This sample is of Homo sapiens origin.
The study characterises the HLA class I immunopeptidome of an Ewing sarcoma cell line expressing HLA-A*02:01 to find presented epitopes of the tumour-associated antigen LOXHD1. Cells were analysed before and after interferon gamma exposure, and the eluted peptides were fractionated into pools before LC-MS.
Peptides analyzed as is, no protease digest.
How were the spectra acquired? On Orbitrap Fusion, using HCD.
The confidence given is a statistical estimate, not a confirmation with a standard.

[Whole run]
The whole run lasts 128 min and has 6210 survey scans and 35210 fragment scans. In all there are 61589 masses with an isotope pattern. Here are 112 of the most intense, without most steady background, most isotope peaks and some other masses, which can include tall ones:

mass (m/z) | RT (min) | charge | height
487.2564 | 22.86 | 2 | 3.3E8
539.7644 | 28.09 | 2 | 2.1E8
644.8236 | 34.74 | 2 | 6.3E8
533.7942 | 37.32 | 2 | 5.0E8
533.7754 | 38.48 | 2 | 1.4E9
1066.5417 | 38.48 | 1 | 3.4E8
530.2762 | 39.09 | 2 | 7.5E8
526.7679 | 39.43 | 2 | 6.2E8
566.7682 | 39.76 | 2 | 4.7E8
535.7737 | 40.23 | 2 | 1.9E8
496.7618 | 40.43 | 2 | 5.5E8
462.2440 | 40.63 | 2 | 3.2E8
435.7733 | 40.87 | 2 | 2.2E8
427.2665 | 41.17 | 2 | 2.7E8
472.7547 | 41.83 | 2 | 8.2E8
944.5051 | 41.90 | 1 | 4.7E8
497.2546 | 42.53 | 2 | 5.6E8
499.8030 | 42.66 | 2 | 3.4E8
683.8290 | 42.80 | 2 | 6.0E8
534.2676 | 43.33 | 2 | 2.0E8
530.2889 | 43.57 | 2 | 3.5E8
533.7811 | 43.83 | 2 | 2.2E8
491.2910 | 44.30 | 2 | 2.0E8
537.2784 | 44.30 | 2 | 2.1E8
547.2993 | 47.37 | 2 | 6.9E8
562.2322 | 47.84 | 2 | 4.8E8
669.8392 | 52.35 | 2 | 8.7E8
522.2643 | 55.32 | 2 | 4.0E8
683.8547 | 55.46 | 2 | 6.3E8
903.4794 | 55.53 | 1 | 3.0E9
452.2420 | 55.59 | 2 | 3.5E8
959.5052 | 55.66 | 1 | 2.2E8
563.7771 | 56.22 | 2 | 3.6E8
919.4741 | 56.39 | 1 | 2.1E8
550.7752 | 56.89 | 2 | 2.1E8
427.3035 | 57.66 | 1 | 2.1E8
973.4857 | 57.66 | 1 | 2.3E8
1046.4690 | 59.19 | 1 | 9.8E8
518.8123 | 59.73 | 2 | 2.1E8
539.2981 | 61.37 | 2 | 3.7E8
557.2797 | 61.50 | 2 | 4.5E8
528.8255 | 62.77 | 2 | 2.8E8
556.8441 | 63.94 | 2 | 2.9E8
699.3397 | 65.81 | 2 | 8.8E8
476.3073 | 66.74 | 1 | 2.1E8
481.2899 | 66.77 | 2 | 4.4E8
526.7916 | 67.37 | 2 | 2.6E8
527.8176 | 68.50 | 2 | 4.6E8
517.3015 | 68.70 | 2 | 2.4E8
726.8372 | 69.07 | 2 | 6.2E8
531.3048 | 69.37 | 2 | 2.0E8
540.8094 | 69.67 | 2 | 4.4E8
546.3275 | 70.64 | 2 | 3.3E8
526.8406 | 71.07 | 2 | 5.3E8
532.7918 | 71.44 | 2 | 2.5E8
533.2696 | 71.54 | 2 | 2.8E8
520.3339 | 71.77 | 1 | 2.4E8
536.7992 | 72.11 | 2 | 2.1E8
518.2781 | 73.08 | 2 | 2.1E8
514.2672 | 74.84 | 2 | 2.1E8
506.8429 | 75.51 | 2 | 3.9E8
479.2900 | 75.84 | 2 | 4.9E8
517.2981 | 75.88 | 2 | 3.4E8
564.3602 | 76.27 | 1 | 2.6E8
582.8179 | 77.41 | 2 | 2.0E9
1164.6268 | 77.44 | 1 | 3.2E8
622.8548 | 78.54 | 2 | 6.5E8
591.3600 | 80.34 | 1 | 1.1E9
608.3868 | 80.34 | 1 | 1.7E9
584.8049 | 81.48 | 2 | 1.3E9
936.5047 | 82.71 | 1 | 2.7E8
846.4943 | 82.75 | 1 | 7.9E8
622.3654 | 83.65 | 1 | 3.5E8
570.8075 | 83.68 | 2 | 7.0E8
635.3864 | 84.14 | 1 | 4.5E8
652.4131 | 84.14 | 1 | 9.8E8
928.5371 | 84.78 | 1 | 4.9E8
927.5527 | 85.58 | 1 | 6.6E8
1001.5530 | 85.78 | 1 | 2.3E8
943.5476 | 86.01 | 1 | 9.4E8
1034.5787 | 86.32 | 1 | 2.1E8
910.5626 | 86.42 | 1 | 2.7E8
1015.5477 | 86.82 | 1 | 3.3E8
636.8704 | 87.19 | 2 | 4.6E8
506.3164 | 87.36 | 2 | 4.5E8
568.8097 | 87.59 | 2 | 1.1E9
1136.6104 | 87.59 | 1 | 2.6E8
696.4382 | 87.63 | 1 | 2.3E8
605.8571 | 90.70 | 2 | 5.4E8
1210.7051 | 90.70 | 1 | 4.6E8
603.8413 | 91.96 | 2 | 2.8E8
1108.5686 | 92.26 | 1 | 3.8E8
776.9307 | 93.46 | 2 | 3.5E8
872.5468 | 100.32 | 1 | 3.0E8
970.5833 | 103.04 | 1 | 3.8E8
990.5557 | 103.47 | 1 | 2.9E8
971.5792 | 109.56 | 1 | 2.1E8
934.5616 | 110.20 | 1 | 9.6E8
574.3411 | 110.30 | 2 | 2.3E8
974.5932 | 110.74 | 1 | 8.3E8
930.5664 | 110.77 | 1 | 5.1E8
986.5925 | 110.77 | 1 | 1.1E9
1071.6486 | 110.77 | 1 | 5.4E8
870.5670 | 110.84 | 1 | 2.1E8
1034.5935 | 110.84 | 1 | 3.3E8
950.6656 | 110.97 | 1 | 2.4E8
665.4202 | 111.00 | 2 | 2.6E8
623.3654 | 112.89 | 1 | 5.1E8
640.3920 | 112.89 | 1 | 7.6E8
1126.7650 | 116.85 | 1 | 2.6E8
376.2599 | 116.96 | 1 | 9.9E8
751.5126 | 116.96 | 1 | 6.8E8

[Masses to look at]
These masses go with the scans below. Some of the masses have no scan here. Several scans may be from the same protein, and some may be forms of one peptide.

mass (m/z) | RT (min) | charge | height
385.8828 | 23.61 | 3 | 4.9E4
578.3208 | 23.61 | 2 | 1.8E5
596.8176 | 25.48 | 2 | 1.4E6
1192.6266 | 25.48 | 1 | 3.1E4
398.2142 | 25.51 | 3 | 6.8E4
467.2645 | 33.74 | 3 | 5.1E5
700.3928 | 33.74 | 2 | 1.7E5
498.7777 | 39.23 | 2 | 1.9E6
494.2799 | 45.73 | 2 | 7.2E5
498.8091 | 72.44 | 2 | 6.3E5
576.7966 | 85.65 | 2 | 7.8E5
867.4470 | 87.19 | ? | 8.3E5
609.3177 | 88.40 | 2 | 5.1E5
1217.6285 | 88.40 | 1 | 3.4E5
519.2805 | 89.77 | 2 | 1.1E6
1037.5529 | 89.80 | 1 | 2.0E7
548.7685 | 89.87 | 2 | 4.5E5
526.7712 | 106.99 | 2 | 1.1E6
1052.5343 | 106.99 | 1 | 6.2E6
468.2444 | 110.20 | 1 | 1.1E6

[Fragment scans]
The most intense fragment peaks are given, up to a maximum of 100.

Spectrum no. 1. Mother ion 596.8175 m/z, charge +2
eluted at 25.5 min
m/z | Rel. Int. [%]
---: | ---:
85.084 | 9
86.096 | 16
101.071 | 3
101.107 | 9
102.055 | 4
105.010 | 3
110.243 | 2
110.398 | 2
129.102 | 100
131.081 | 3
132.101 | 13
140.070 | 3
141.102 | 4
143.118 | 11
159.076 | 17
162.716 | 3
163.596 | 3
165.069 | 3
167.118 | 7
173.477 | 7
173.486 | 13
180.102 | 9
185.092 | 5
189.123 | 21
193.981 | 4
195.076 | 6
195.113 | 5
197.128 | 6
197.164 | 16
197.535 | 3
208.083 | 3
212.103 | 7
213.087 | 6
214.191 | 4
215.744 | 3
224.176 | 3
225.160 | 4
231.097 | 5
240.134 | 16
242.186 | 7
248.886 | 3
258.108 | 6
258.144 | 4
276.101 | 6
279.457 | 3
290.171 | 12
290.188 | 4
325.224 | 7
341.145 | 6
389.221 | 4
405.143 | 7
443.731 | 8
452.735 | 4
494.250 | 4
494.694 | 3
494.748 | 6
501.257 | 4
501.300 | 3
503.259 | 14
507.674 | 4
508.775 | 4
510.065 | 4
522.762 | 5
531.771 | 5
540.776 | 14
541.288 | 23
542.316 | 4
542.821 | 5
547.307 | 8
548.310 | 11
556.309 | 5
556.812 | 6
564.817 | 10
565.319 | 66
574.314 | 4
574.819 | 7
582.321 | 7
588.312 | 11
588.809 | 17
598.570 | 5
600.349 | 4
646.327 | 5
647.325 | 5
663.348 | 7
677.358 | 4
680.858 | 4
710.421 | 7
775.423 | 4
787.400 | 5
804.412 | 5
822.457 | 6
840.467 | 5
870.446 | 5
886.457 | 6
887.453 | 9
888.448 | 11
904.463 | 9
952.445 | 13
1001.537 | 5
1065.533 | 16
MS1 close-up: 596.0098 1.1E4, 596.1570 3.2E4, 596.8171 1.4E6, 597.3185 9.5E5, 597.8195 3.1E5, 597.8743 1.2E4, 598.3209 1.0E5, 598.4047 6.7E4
Putative peptide: KLM[Oxidation]QEKETGL 99%
Annotated peaks:
132.101  y_1 +L
189.123  y_2 +G
290.171  y_3 +T
547.307  y_5 +KE
804.412  y_7 +QE
242.186  b_2 +KL
389.221  b_3 +M[Oxidation]
646.327  b_5 +QE
224.176  b_2-H2O
225.160  b_2-NH3
325.224  b_3-CH4SO
582.321  b_5-CH4SO
710.421  b_6-CH4SO
101.107  a_1
214.191  a_2
564.817  precursor-CH4SO++
86.096  immonium L/I
101.071  immonium Q
102.055  immonium E

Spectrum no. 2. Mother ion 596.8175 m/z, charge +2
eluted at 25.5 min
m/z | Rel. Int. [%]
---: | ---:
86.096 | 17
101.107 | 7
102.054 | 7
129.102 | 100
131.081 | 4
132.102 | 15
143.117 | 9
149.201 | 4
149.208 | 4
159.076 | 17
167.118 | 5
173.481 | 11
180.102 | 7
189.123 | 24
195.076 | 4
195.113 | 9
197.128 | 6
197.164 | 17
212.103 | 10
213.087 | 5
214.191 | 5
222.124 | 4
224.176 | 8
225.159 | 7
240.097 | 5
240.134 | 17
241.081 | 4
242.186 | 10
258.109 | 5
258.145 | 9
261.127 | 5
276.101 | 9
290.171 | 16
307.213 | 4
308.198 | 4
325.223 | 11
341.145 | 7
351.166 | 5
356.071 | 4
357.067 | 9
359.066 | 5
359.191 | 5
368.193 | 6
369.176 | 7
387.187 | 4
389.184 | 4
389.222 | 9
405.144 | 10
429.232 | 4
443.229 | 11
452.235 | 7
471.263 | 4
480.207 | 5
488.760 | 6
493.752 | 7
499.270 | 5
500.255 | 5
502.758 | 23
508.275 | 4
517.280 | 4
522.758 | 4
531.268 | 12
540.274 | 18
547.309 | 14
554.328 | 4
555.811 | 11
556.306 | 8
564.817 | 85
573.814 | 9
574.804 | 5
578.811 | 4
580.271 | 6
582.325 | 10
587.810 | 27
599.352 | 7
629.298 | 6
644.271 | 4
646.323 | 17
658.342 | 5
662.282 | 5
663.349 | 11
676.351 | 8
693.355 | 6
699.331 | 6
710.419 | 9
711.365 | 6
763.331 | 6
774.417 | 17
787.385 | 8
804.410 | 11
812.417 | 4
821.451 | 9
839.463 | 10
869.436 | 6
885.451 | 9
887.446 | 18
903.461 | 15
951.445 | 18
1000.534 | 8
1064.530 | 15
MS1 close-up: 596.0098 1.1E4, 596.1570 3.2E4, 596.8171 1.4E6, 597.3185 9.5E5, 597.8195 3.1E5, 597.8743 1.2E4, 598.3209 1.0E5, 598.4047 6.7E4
Same precursor as scan 1 and at about the same time. Shared peaks include that scan's b_2, b_3, b_5, y_1, y_2, y_3, y_5 and y_7.
Putative peptide: KLM[Oxidation]QEKETGL 99%
Annotated peaks:
132.102  y_1 +L
189.123  y_2 +G
290.171  y_3 +T
547.309  y_5 +KE
676.351  y_6 +E
804.410  y_7 +Q
951.445  y_8 +M[Oxidation]
1064.530  y_9 +L
242.186  b_2 +KL
389.222  b_3 +M[Oxidation]
517.280  b_4 +Q
646.323  b_5 +E
774.417  b_6 +K
903.461  b_7 +E
452.235  b_7++
502.758  b_8++ +T
531.268  b_9++ +G
658.342  y_6-H2O
787.385  y_7-NH3
887.446  y_8-CH4SO
1000.534  y_9-CH4SO
224.176  b_2-H2O
225.159  b_2-NH3
325.223  b_3-CH4SO
499.270  b_4-H2O
500.255  b_4-NH3
582.325  b_5-CH4SO
629.298  b_5-NH3
710.419  b_6-CH4SO
839.463  b_7-CH4SO
885.451  b_7-H2O
443.229  b_7-H2O++
493.752  b_8-H2O++
522.758  b_9-NH3++
101.107  a_1
214.191  a_2
564.817  precursor-CH4SO++
587.810  precursor-H2O++
359.191  internal KET
369.176  internal EKE-H2O
387.187  internal EKE
389.184  internal LM[Oxidation]Q
405.144  internal M[Oxidation]QE
86.096  immonium L/I
102.054  immonium E

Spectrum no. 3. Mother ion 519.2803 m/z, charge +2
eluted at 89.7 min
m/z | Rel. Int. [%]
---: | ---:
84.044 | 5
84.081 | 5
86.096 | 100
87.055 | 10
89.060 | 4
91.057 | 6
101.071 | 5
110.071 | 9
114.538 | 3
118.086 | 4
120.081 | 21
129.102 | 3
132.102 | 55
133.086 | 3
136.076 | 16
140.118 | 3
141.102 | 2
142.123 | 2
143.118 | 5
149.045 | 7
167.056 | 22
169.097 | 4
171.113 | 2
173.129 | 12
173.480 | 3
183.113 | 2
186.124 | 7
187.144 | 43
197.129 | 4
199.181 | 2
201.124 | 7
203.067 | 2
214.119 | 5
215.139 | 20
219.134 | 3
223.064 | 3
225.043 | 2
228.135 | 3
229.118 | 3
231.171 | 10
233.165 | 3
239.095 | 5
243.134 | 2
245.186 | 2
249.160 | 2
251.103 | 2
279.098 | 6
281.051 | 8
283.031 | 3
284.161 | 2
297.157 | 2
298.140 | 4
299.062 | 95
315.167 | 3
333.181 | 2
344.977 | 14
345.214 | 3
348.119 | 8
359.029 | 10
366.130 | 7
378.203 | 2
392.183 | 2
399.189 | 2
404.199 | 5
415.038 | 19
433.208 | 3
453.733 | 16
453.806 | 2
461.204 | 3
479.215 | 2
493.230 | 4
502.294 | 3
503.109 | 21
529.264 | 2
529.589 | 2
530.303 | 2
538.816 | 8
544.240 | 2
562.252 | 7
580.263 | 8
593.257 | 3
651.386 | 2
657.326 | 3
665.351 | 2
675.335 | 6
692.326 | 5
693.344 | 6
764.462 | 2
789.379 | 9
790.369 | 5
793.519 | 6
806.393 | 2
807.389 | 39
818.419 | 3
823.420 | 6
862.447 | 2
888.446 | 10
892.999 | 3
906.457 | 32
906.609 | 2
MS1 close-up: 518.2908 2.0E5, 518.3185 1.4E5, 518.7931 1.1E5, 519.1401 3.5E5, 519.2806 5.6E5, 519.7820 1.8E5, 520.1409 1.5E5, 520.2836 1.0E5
Putative peptide: TLYDSINVI 99%
Annotated peaks:
132.102  y_1 +I
231.171  y_2 +V
345.214  y_3 +N
823.420  y_7
215.139  b_2 +TL
378.203  b_3 +Y
493.230  b_4 +D
580.263  b_5 +S
693.344  b_6 +I
807.389  b_7 +N
906.457  b_8 +V
806.393  y_7-NH3
197.129  b_2-H2O
562.252  b_5-H2O
675.335  b_6-H2O
789.379  b_7-H2O
790.369  b_7-NH3
888.446  b_8-H2O
187.144  a_2
665.351  a_6
173.129  internal SI-CO
183.113  internal SI-H2O
186.124  internal NV-CO
201.124  internal SI
203.067  internal DS
214.119  internal NV
228.135  internal IN
251.103  internal YD-CO
279.098  internal YD
297.157  internal SIN-H2O
315.167  internal SIN
348.119  internal YDS-H2O
366.130  internal YDS
392.183  internal LYD
479.215  internal LYDS
86.096  immonium L/I
87.055  immonium N
136.076  immonium Y

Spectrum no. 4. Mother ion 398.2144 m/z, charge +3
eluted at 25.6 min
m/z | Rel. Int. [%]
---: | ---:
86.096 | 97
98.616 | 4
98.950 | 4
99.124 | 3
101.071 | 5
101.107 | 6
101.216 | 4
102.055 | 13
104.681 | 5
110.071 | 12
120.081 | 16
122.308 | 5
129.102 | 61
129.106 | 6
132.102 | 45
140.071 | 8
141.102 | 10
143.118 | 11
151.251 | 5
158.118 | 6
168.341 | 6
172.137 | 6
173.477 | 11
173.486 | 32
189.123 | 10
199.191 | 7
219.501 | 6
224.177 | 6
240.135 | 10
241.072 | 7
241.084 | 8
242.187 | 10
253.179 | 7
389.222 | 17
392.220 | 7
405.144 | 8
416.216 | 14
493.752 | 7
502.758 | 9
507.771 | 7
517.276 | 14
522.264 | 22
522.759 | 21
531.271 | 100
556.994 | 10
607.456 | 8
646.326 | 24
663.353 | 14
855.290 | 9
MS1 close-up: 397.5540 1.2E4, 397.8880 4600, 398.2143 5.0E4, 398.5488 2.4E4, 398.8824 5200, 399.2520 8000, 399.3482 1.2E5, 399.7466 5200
The same neutral mass as scan 1, at another charge and at about the same time. Recurring here: that scan's b_2, b_3, b_5, y_1 and y_2.
Putative peptide: KLM[Oxidation]QEKETGL 99%
Annotated peaks:
132.102  y_1 +L
189.123  y_2 +G
242.187  b_2 +KL
389.222  b_3 +M[Oxidation]
517.276  b_4 +Q
646.326  b_5 +E
502.758  b_8++ +KET
531.271  b_9++ +G
224.177  b_2-H2O
493.752  b_8-H2O++
522.264  b_9-H2O++
522.759  b_9-NH3++
101.107  a_1
405.144  internal M[Oxidation]QE
416.216  internal KETG
86.096  immonium L/I
101.071  immonium Q
102.055  immonium E

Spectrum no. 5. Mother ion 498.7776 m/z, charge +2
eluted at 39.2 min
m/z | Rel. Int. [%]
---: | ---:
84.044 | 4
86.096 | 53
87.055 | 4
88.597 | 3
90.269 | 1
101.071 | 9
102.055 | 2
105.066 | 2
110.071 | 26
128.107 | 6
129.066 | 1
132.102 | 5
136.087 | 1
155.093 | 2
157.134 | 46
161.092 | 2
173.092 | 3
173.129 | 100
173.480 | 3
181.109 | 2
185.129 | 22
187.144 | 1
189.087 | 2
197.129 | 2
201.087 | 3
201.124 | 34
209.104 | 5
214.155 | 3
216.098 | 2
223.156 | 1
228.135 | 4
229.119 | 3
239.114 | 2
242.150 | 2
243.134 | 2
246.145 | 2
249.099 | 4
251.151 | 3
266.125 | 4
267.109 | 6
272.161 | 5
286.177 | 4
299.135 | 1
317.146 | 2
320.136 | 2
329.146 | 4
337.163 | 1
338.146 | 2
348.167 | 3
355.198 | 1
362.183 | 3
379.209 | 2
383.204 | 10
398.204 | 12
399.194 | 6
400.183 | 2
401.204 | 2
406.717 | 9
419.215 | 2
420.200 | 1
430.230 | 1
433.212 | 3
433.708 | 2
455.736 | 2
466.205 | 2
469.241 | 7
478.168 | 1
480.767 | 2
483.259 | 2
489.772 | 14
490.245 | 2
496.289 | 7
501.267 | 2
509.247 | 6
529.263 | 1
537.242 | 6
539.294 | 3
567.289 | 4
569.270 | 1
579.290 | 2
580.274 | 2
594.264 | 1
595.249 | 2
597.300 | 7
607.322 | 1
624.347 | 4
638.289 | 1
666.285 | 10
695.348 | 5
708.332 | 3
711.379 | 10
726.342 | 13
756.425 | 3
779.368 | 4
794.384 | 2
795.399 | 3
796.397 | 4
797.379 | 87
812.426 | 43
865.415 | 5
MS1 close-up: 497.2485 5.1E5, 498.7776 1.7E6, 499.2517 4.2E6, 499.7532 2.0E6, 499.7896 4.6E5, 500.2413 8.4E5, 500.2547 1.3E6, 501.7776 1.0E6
Putative peptide: AITSQLHQV 99%
Annotated peaks:
246.145  y_2 +QV
383.204  y_3 +H
496.289  y_4 +L
624.347  y_5 +Q
711.379  y_6 +S
812.426  y_7 +T
406.717  y_7++
185.129  b_2 +AI
286.177  b_3 +T
501.267  b_5 +SQ
228.135  y_2-H2O
229.119  y_2-NH3
607.322  y_5-NH3
795.399  y_7-NH3
398.204  y_7-NH3++
355.198  b_4-H2O
483.259  b_5-H2O
157.134  a_2
489.772  precursor-H2O++
299.135  internal TSQ-H2O
317.146  internal TSQ
379.209  internal QLH
430.230  internal ITSQ
84.044  immonium Q-NH3
86.096  immonium L/I
101.071  immonium Q
110.071  immonium H
Probable co-eluting peptide: SIAEQAHEL (2+), giving y_1 132.102, b_2 201.124, b_3 272.161, b_4 401.204, y_4 469.241, b_5 529.263, y_5 597.300, y_6 726.342, y_7 797.379

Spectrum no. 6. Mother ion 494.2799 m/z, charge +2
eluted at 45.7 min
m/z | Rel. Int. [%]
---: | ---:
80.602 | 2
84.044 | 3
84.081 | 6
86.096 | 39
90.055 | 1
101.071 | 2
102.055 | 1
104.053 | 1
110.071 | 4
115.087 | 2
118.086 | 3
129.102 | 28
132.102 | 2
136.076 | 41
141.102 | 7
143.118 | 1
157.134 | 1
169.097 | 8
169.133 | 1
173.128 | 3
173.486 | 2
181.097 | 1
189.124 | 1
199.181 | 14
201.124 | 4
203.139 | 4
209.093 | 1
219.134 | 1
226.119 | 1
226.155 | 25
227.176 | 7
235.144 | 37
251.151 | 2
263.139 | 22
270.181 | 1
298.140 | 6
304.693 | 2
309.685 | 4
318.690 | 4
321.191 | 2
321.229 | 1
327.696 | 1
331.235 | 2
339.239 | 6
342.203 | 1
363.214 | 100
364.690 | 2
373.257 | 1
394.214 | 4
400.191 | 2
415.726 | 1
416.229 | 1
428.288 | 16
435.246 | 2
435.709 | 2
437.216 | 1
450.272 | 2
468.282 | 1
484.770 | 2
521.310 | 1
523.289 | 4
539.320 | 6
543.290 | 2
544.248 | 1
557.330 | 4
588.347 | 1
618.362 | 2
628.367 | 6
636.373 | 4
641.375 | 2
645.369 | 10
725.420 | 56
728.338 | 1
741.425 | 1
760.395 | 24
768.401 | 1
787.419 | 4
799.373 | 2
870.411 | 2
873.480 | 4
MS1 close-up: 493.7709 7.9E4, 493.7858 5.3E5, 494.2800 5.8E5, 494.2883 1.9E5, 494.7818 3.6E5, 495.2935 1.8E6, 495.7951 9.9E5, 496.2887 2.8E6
Putative peptide: YVPAEPKLA 99%
Annotated peaks:
90.055  y_1 +A
203.139  y_2 +L
331.235  y_3 +K
428.288  y_4 +P
557.330  y_5 +E
628.367  y_6 +A
725.420  y_7 +P
363.214  y_7++
263.139  b_2 +YV
539.320  y_5-H2O
768.401  b_7-NH3
235.144  a_2
141.102  internal PA-CO
169.097  internal PA
226.155  internal PK
298.140  internal PAE
339.239  internal PKL
468.282  internal EPKL
523.289  internal PAEPK
636.373  internal PAEPKL
84.044  immonium E-H2O
84.081  immonium K-NH3
86.096  immonium L/I
102.055  immonium E
136.076  immonium Y

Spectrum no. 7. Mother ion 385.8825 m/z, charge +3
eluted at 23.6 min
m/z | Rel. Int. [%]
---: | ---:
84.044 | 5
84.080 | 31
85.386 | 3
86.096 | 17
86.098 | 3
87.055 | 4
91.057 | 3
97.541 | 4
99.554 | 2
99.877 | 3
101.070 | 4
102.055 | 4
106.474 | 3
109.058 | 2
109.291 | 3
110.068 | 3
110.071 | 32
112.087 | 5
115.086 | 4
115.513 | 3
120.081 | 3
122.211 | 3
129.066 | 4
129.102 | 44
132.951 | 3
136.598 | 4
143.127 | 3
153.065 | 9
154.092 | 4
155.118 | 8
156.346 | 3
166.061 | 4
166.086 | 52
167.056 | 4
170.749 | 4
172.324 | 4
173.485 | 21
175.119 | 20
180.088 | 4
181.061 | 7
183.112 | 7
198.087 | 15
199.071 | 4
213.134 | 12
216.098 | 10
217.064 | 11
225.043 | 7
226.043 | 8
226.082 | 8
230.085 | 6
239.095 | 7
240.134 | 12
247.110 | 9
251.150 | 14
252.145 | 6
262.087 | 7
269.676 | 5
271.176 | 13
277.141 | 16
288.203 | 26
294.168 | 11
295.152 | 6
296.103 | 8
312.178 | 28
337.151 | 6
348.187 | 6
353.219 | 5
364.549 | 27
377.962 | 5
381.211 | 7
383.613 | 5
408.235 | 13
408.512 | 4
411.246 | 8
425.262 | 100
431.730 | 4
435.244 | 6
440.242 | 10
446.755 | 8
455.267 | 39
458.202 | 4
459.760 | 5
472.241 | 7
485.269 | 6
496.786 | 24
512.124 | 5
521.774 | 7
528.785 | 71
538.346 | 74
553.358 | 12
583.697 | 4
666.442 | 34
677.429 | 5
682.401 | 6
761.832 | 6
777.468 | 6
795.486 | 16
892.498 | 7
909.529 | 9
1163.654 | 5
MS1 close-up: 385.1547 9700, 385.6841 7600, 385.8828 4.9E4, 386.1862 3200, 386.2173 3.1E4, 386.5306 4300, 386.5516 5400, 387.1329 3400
Putative peptide: VM[Oxidation]NEKLHRL 99%
Annotated peaks:
288.203  y_2 +RL
425.262  y_3 +H
213.134  y_3++
538.346  y_4 +L
269.676  y_4++
666.442  y_5 +K
795.486  y_6 +E
909.529  y_7 +N
455.267  y_7++
528.785  y_8++ +M[Oxidation]
247.110  b_2 +VM[Oxidation]
271.176  y_2-NH3
408.235  y_3-NH3
777.468  y_6-H2O
892.498  y_7-NH3
446.755  y_7-NH3++
496.786  y_8-CH4SO++
183.112  b_2-CH4SO
364.549  precursor-CH4SO+++
251.150  internal LH
262.087  internal M[Oxidation]N
294.168  internal HR
485.269  internal NEKL
84.044  immonium E-H2O
84.080  immonium K-NH3
86.096  immonium L/I
87.055  immonium N
102.055  immonium E
110.071  immonium H
112.087  immonium R-NH3

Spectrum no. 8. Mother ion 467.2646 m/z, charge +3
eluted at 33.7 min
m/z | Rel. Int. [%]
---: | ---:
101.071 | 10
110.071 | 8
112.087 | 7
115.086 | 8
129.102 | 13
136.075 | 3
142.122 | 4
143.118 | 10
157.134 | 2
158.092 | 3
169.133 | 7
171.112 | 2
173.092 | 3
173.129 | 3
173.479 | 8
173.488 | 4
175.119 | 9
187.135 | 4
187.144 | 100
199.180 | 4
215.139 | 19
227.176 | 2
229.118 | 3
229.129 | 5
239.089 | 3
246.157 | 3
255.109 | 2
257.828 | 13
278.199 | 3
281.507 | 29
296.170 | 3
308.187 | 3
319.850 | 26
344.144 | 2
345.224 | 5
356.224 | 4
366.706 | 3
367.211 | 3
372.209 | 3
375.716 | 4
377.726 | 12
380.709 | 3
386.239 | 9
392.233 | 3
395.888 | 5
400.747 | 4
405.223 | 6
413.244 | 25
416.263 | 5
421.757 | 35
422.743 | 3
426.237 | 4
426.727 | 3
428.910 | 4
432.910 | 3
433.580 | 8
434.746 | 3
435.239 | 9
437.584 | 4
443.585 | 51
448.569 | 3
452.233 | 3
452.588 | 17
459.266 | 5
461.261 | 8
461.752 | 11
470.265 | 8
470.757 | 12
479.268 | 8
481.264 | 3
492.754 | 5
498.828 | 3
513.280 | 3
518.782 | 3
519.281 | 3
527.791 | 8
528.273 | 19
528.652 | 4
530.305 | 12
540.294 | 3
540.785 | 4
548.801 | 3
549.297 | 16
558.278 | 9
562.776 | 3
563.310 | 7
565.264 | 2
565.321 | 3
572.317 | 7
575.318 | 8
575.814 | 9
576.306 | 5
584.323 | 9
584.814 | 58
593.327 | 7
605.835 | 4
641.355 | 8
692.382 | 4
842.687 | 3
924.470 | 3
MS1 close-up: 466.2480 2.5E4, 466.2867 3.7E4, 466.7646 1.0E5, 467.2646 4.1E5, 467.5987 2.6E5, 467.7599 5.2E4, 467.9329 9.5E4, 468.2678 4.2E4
Putative peptide: TLLDDRRNAVRA 99%
Annotated peaks:
246.157  y_2 +RA
345.224  y_3 +V
416.263  y_4 +A
530.305  y_5 +N
421.757  y_7++ +RR
479.268  y_8++ +D
593.327  y_10++ +LD
395.888  y_10+++
433.580  y_11+++ +L
215.139  b_2 +TL
558.278  b_5 +LDD
229.129  y_2-NH3
513.280  y_5-NH3
413.244  y_7-NH3++
470.265  y_8-H2O++
470.757  y_8-NH3++
584.323  y_10-H2O++
584.814  y_10-NH3++
641.355  y_11-NH3++
519.281  b_9-H2O++
187.144  a_2
461.261  precursor-H2O+++
143.118  internal AV-CO
171.112  internal AV
199.180  internal LL-CO
227.176  internal LL
229.118  internal LD
344.144  internal LDD
112.087  immonium R-NH3

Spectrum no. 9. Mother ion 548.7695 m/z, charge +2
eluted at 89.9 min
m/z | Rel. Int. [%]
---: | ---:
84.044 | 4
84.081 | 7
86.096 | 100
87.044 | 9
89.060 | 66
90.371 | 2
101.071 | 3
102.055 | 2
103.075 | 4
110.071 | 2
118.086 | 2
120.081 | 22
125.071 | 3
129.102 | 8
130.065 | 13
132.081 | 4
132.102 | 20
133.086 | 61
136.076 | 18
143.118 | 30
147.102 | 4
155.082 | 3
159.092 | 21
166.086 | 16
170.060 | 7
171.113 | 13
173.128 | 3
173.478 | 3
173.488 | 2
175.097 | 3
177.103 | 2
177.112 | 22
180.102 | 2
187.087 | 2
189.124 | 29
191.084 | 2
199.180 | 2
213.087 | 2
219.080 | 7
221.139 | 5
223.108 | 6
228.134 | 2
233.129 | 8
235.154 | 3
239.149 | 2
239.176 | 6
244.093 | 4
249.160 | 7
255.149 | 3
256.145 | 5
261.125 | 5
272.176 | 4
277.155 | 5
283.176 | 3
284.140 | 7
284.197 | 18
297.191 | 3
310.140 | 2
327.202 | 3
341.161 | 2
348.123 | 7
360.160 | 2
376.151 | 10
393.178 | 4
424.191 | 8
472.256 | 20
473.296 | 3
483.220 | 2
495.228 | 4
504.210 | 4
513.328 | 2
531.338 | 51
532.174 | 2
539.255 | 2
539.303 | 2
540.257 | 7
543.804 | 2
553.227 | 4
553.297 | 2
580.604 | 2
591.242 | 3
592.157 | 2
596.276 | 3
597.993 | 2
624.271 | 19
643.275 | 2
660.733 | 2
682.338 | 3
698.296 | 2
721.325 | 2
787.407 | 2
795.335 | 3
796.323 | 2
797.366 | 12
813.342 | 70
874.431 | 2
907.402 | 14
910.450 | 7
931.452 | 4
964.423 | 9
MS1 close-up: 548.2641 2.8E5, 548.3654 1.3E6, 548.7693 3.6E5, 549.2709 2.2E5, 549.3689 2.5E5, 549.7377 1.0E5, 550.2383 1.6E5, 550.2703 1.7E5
Putative peptide: GLIPYDQSGF 99%
Annotated peaks:
166.086  y_1 +F
223.108  y_2 +G
310.140  y_3 +S
553.227  y_5 +DQ
813.342  y_7 +PY
171.113  b_2 +GL
284.197  b_3 +I
787.407  b_7
874.431  b_8 +S
931.452  b_9 +G
795.335  y_7-H2O
796.323  y_7-NH3
143.118  a_2
540.257  precursor-NH3++
376.151  internal PYD
504.210  internal PYDQ
591.242  internal PYDQS
84.044  immonium Q-NH3
86.096  immonium L/I
101.071  immonium Q
120.081  immonium F
136.076  immonium Y

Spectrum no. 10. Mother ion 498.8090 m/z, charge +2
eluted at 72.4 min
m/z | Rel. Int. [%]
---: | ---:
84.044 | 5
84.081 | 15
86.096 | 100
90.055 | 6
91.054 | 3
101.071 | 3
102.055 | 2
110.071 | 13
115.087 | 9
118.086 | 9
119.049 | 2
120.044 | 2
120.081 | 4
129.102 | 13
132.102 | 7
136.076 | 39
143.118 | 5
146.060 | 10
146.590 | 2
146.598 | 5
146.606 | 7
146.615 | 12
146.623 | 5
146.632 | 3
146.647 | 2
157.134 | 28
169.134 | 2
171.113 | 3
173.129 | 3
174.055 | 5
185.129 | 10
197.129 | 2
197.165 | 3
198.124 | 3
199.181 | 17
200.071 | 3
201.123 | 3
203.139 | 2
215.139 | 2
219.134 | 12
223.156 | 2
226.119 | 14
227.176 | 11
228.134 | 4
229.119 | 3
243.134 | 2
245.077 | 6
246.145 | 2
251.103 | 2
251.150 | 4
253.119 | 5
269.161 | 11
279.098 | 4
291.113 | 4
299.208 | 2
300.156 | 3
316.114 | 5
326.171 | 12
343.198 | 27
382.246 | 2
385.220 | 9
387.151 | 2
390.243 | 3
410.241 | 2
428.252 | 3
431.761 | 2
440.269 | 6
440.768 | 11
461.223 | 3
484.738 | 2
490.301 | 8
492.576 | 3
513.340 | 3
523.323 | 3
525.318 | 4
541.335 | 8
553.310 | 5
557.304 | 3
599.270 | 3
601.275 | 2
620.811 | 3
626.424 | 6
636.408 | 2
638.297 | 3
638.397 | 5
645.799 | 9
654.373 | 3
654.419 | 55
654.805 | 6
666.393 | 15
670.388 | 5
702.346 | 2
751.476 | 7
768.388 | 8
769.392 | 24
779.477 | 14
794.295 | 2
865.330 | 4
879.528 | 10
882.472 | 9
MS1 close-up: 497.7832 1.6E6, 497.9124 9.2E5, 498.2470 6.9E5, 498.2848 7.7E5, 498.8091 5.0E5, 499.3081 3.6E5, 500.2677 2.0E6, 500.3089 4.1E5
Putative peptide: KGIELIPQV 98%
Annotated peaks:
118.086  y_1 +V
246.145  y_2 +Q
343.198  y_3 +P
299.208  b_3 +KGI
428.252  b_4 +E
541.335  b_5 +L
654.419  b_6 +I
751.476  b_7 +P
879.528  b_8 +Q
440.269  b_8++
228.134  y_2-H2O
229.119  y_2-NH3
326.171  y_3-NH3
410.241  b_4-H2O
523.323  b_5-H2O
636.408  b_6-H2O
513.340  a_5
626.424  a_6
300.156  internal GIE
84.044  immonium E-H2O
84.081  immonium K-NH3
86.096  immonium L/I
101.071  immonium Q
102.055  immonium E
Probable co-eluting peptide: RIDPALLTV (2+), giving y_2 219.134, b_3 385.220, b_5 553.310, b_6 666.393, b_7 779.477

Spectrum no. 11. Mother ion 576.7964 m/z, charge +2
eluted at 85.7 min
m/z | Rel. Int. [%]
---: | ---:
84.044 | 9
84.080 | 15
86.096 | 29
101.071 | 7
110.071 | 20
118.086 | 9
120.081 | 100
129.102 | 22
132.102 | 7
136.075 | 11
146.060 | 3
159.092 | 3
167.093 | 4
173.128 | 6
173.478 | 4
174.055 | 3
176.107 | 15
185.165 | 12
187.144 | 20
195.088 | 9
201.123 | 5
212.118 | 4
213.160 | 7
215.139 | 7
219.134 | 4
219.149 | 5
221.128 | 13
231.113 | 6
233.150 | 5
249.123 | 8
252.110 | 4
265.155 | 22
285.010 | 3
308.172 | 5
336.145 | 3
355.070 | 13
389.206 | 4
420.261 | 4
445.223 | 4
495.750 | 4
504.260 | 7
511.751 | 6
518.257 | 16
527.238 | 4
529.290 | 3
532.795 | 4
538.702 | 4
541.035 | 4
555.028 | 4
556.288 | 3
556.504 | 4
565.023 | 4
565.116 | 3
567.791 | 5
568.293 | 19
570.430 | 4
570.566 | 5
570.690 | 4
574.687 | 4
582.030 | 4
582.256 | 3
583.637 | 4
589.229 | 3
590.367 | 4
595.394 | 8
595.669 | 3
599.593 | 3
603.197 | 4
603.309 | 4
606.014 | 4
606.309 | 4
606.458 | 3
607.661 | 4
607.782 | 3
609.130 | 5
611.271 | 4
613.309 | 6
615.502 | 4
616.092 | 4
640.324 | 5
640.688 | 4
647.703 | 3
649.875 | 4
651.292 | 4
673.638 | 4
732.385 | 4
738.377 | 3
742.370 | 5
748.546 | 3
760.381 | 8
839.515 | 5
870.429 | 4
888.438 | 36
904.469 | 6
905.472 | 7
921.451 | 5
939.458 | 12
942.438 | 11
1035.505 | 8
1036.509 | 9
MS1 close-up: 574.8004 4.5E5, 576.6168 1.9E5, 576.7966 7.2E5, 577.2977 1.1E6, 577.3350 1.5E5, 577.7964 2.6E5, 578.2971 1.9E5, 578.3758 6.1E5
Putative peptide: FTLGHGFQFV 99%
Annotated peaks:
118.086  y_1 +V
265.155  y_2 +F
904.469  y_8
249.123  b_2 +FT
556.288  b_5 +LGH
613.309  b_6 +G
760.381  b_7 +F
888.438  b_8 +Q
1035.505  b_9 +F
518.257  b_9++
231.113  b_2-H2O
742.370  b_7-H2O
870.429  b_8-H2O
221.128  a_2
732.385  a_7
567.791  precursor-H2O++
167.093  internal GH-CO
187.144  internal TL-CO
195.088  internal GH
215.139  internal TL
252.110  internal GHG
308.172  internal LGH
84.044  immonium Q-NH3
86.096  immonium L/I
101.071  immonium Q
110.071  immonium H
120.081  immonium F
905.472  y_8 13C
1036.509  b_9 13C

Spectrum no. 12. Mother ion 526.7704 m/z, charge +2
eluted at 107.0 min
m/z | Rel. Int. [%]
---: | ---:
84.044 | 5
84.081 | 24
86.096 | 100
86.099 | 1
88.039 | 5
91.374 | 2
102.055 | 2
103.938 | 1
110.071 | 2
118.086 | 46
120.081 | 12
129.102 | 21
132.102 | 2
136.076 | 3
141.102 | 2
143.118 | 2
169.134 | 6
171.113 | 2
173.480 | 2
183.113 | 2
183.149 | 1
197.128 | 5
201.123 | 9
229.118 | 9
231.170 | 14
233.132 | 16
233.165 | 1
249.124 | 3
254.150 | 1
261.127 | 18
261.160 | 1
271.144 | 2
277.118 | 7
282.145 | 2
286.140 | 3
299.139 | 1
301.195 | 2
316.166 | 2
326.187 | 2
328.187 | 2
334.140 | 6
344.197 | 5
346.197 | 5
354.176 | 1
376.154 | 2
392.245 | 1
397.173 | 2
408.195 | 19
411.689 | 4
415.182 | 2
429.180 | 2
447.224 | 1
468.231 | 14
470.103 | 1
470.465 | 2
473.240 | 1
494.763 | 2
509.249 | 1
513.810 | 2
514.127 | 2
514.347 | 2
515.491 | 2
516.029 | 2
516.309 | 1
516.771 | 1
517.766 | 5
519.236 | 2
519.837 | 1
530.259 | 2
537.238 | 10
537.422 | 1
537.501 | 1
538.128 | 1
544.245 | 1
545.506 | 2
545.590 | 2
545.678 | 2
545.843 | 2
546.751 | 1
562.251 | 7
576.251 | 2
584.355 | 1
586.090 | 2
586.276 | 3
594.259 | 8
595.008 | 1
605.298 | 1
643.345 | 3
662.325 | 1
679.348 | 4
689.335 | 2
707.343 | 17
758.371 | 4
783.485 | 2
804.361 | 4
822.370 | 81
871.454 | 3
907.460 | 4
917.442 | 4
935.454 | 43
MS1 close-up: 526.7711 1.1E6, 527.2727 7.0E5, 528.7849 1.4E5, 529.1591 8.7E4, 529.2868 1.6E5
Putative peptide: M[Oxidation]LFEGLDLV 99%
Annotated peaks:
118.086  y_1 +V
231.170  y_2 +L
346.197  y_3 +D
261.127  b_2 +M[Oxidation]L
408.195  b_3 +F
537.238  b_4 +E
594.259  b_5 +G
707.343  b_6 +L
822.370  b_7 +D
935.454  b_8 +L
328.187  y_3-H2O
197.128  b_2-CH4SO
344.197  b_3-CH4SO
473.240  b_4-CH4SO
530.259  b_5-CH4SO
576.251  b_5-H2O
643.345  b_6-CH4SO
689.335  b_6-H2O
758.371  b_7-CH4SO
804.361  b_7-H2O
871.454  b_8-CH4SO
917.442  b_8-H2O
233.132  a_2
679.348  a_6
907.460  a_8
517.766  precursor-H2O++
143.118  internal GL-CO
171.113  internal GL
201.123  internal LD-CO
229.118  internal LD
233.165  internal LF-CO
249.124  internal FE-CO
261.160  internal LF
277.118  internal FE
286.140  internal GLD
334.140  internal FEG
415.182  internal EGLD
447.224  internal LFEG
84.044  immonium E-H2O
86.096  immonium L/I
88.039  immonium D
102.055  immonium E
120.081  immonium F

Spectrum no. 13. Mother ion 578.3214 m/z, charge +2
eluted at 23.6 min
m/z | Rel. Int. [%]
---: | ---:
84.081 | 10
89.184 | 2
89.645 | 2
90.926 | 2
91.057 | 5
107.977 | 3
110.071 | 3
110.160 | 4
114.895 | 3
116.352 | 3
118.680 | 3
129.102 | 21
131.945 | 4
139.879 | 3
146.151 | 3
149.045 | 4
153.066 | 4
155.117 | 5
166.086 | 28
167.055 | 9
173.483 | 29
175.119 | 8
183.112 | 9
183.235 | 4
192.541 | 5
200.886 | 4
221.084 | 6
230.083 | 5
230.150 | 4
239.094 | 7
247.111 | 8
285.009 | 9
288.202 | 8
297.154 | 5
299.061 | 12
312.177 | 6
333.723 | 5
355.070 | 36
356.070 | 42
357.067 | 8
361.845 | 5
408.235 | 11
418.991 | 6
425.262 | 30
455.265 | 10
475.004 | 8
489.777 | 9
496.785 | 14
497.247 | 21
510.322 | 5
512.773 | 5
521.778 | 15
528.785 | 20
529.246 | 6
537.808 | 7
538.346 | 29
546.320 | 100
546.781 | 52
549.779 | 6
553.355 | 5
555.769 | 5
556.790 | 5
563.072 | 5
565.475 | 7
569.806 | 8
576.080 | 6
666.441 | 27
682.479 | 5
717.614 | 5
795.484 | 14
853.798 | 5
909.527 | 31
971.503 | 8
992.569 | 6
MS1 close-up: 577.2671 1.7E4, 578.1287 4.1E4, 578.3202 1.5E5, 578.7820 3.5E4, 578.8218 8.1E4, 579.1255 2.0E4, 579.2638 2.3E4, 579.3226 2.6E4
Same neutral mass as scan 7, in a different charge state and at about the same time. Shared peaks include scan 7's y_2, y_3, y_4, y_5, y_6, y_7, y_7++ and y_8++.
Putative peptide: VM[Oxidation]NEKLHRL 99%
Annotated peaks:
288.202  y_2 +RL
425.262  y_3 +H
538.346  y_4 +L
666.441  y_5 +K
333.723  y_5++
795.484  y_6 +E
909.527  y_7 +N
455.265  y_7++
528.785  y_8++ +M[Oxidation]
247.111  b_2 +VM[Oxidation]
512.773  b_8++
408.235  y_3-NH3
992.569  y_8-CH4SO
496.785  y_8-CH4SO++
183.112  b_2-CH4SO
297.154  b_3-CH4SO
546.320  precursor-CH4SO++
569.806  precursor-NH3++
84.081  immonium K-NH3
110.071  immonium H

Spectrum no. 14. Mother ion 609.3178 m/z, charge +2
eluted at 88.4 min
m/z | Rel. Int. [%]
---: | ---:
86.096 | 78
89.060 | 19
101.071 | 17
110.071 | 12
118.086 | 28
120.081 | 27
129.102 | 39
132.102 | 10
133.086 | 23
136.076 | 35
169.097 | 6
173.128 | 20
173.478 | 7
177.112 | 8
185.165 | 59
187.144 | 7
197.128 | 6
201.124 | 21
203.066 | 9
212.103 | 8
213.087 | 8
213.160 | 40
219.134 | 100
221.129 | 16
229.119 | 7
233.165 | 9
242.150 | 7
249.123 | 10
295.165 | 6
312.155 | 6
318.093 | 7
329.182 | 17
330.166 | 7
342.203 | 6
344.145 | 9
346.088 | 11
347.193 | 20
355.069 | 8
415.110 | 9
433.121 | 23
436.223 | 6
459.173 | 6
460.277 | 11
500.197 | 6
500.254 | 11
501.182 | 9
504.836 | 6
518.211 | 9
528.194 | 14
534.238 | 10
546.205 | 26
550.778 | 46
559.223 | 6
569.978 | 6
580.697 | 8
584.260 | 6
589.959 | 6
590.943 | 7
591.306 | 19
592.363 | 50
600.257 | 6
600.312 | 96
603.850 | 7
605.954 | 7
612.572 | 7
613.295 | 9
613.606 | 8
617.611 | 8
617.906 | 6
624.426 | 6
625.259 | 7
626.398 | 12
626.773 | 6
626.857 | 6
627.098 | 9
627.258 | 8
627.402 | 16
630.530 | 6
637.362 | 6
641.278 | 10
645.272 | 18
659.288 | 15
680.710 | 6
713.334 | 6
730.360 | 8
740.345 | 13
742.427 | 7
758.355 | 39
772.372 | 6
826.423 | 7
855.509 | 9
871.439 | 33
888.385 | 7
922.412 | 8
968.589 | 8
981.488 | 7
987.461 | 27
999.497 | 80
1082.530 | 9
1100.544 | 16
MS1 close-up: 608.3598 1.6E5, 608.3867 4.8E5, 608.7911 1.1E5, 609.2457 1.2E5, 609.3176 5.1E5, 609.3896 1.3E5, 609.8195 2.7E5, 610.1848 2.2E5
Putative peptide: VLSDDDLLQTV 99%
Annotated peaks:
118.086  y_1 +V
219.134  y_2 +T
347.193  y_3 +Q
460.277  y_4 +L
213.160  b_2 +VL
645.272  b_6
758.355  b_7 +L
871.439  b_8 +L
999.497  b_9 +Q
1100.544  b_10 +T
201.124  y_2-H2O
329.182  y_3-H2O
330.166  y_3-NH3
987.461  y_9-H2O
627.258  b_6-H2O
740.345  b_7-H2O
981.488  b_9-H2O
1082.530  b_10-H2O
185.165  a_2
730.360  a_7
600.312  precursor-H2O++
203.066  internal SD
229.119  internal DL
242.150  internal LQ
318.093  internal SDD
342.203  internal DLL
344.145  internal DDL
346.088  internal DDD
433.121  internal SDDD
459.173  internal DDDL
86.096  immonium L/I
101.071  immonium Q

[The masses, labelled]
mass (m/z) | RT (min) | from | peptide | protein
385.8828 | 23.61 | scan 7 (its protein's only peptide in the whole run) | VM[Oxidation]NEKLHRL | CNKSR2 (rests on one peptide)
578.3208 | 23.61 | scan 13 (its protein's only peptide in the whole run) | VM[Oxidation]NEKLHRL | CNKSR2 (rests on one peptide)
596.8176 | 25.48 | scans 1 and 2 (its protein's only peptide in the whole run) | KLM[Oxidation]QEKETGL | MALT1 (rests on one peptide)
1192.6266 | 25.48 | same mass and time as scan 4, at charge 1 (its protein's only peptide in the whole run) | KLM[Oxidation]QEKETGL | MALT1 (rests on one peptide)
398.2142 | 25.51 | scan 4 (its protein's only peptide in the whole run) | KLM[Oxidation]QEKETGL | MALT1 (rests on one peptide)
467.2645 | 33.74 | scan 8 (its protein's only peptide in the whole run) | TLLDDRRNAVRA | USO1 (rests on one peptide)
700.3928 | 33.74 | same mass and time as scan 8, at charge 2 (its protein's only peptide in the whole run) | TLLDDRRNAVRA | USO1 (rests on one peptide)
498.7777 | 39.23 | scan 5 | AITSQLHQV | RABGGTB
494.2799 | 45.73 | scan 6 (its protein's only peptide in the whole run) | YVPAEPKLA | RPL7 (rests on one peptide)
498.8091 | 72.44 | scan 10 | KGIELIPQV | PLCB4
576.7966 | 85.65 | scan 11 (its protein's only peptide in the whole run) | FTLGHGFQFV | ZNF281 (rests on one peptide)
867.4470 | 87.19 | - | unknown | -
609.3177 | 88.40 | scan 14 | VLSDDDLLQTV | THADA
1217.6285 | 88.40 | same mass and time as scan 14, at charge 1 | VLSDDDLLQTV | THADA
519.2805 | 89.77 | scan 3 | TLYDSINVI | RABGGTB
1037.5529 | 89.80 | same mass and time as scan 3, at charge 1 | TLYDSINVI | RABGGTB
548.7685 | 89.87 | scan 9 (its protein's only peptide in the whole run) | GLIPYDQSGF | PTOV1 (or a close relative) (rests on one peptide)
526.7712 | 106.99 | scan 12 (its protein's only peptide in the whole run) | M[Oxidation]LFEGLDLV | CYP26B1 (rests on one peptide)
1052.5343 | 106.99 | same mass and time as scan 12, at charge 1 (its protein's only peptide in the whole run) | M[Oxidation]LFEGLDLV | CYP26B1 (rests on one peptide)
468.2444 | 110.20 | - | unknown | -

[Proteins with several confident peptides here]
- Scans 3 and 5: 2 peptides of Geranylgeranyl transferase type-2 subunit beta (RABGGTB, P53611). These scans cover residues 106-114 and 202-210 of its 331 residues.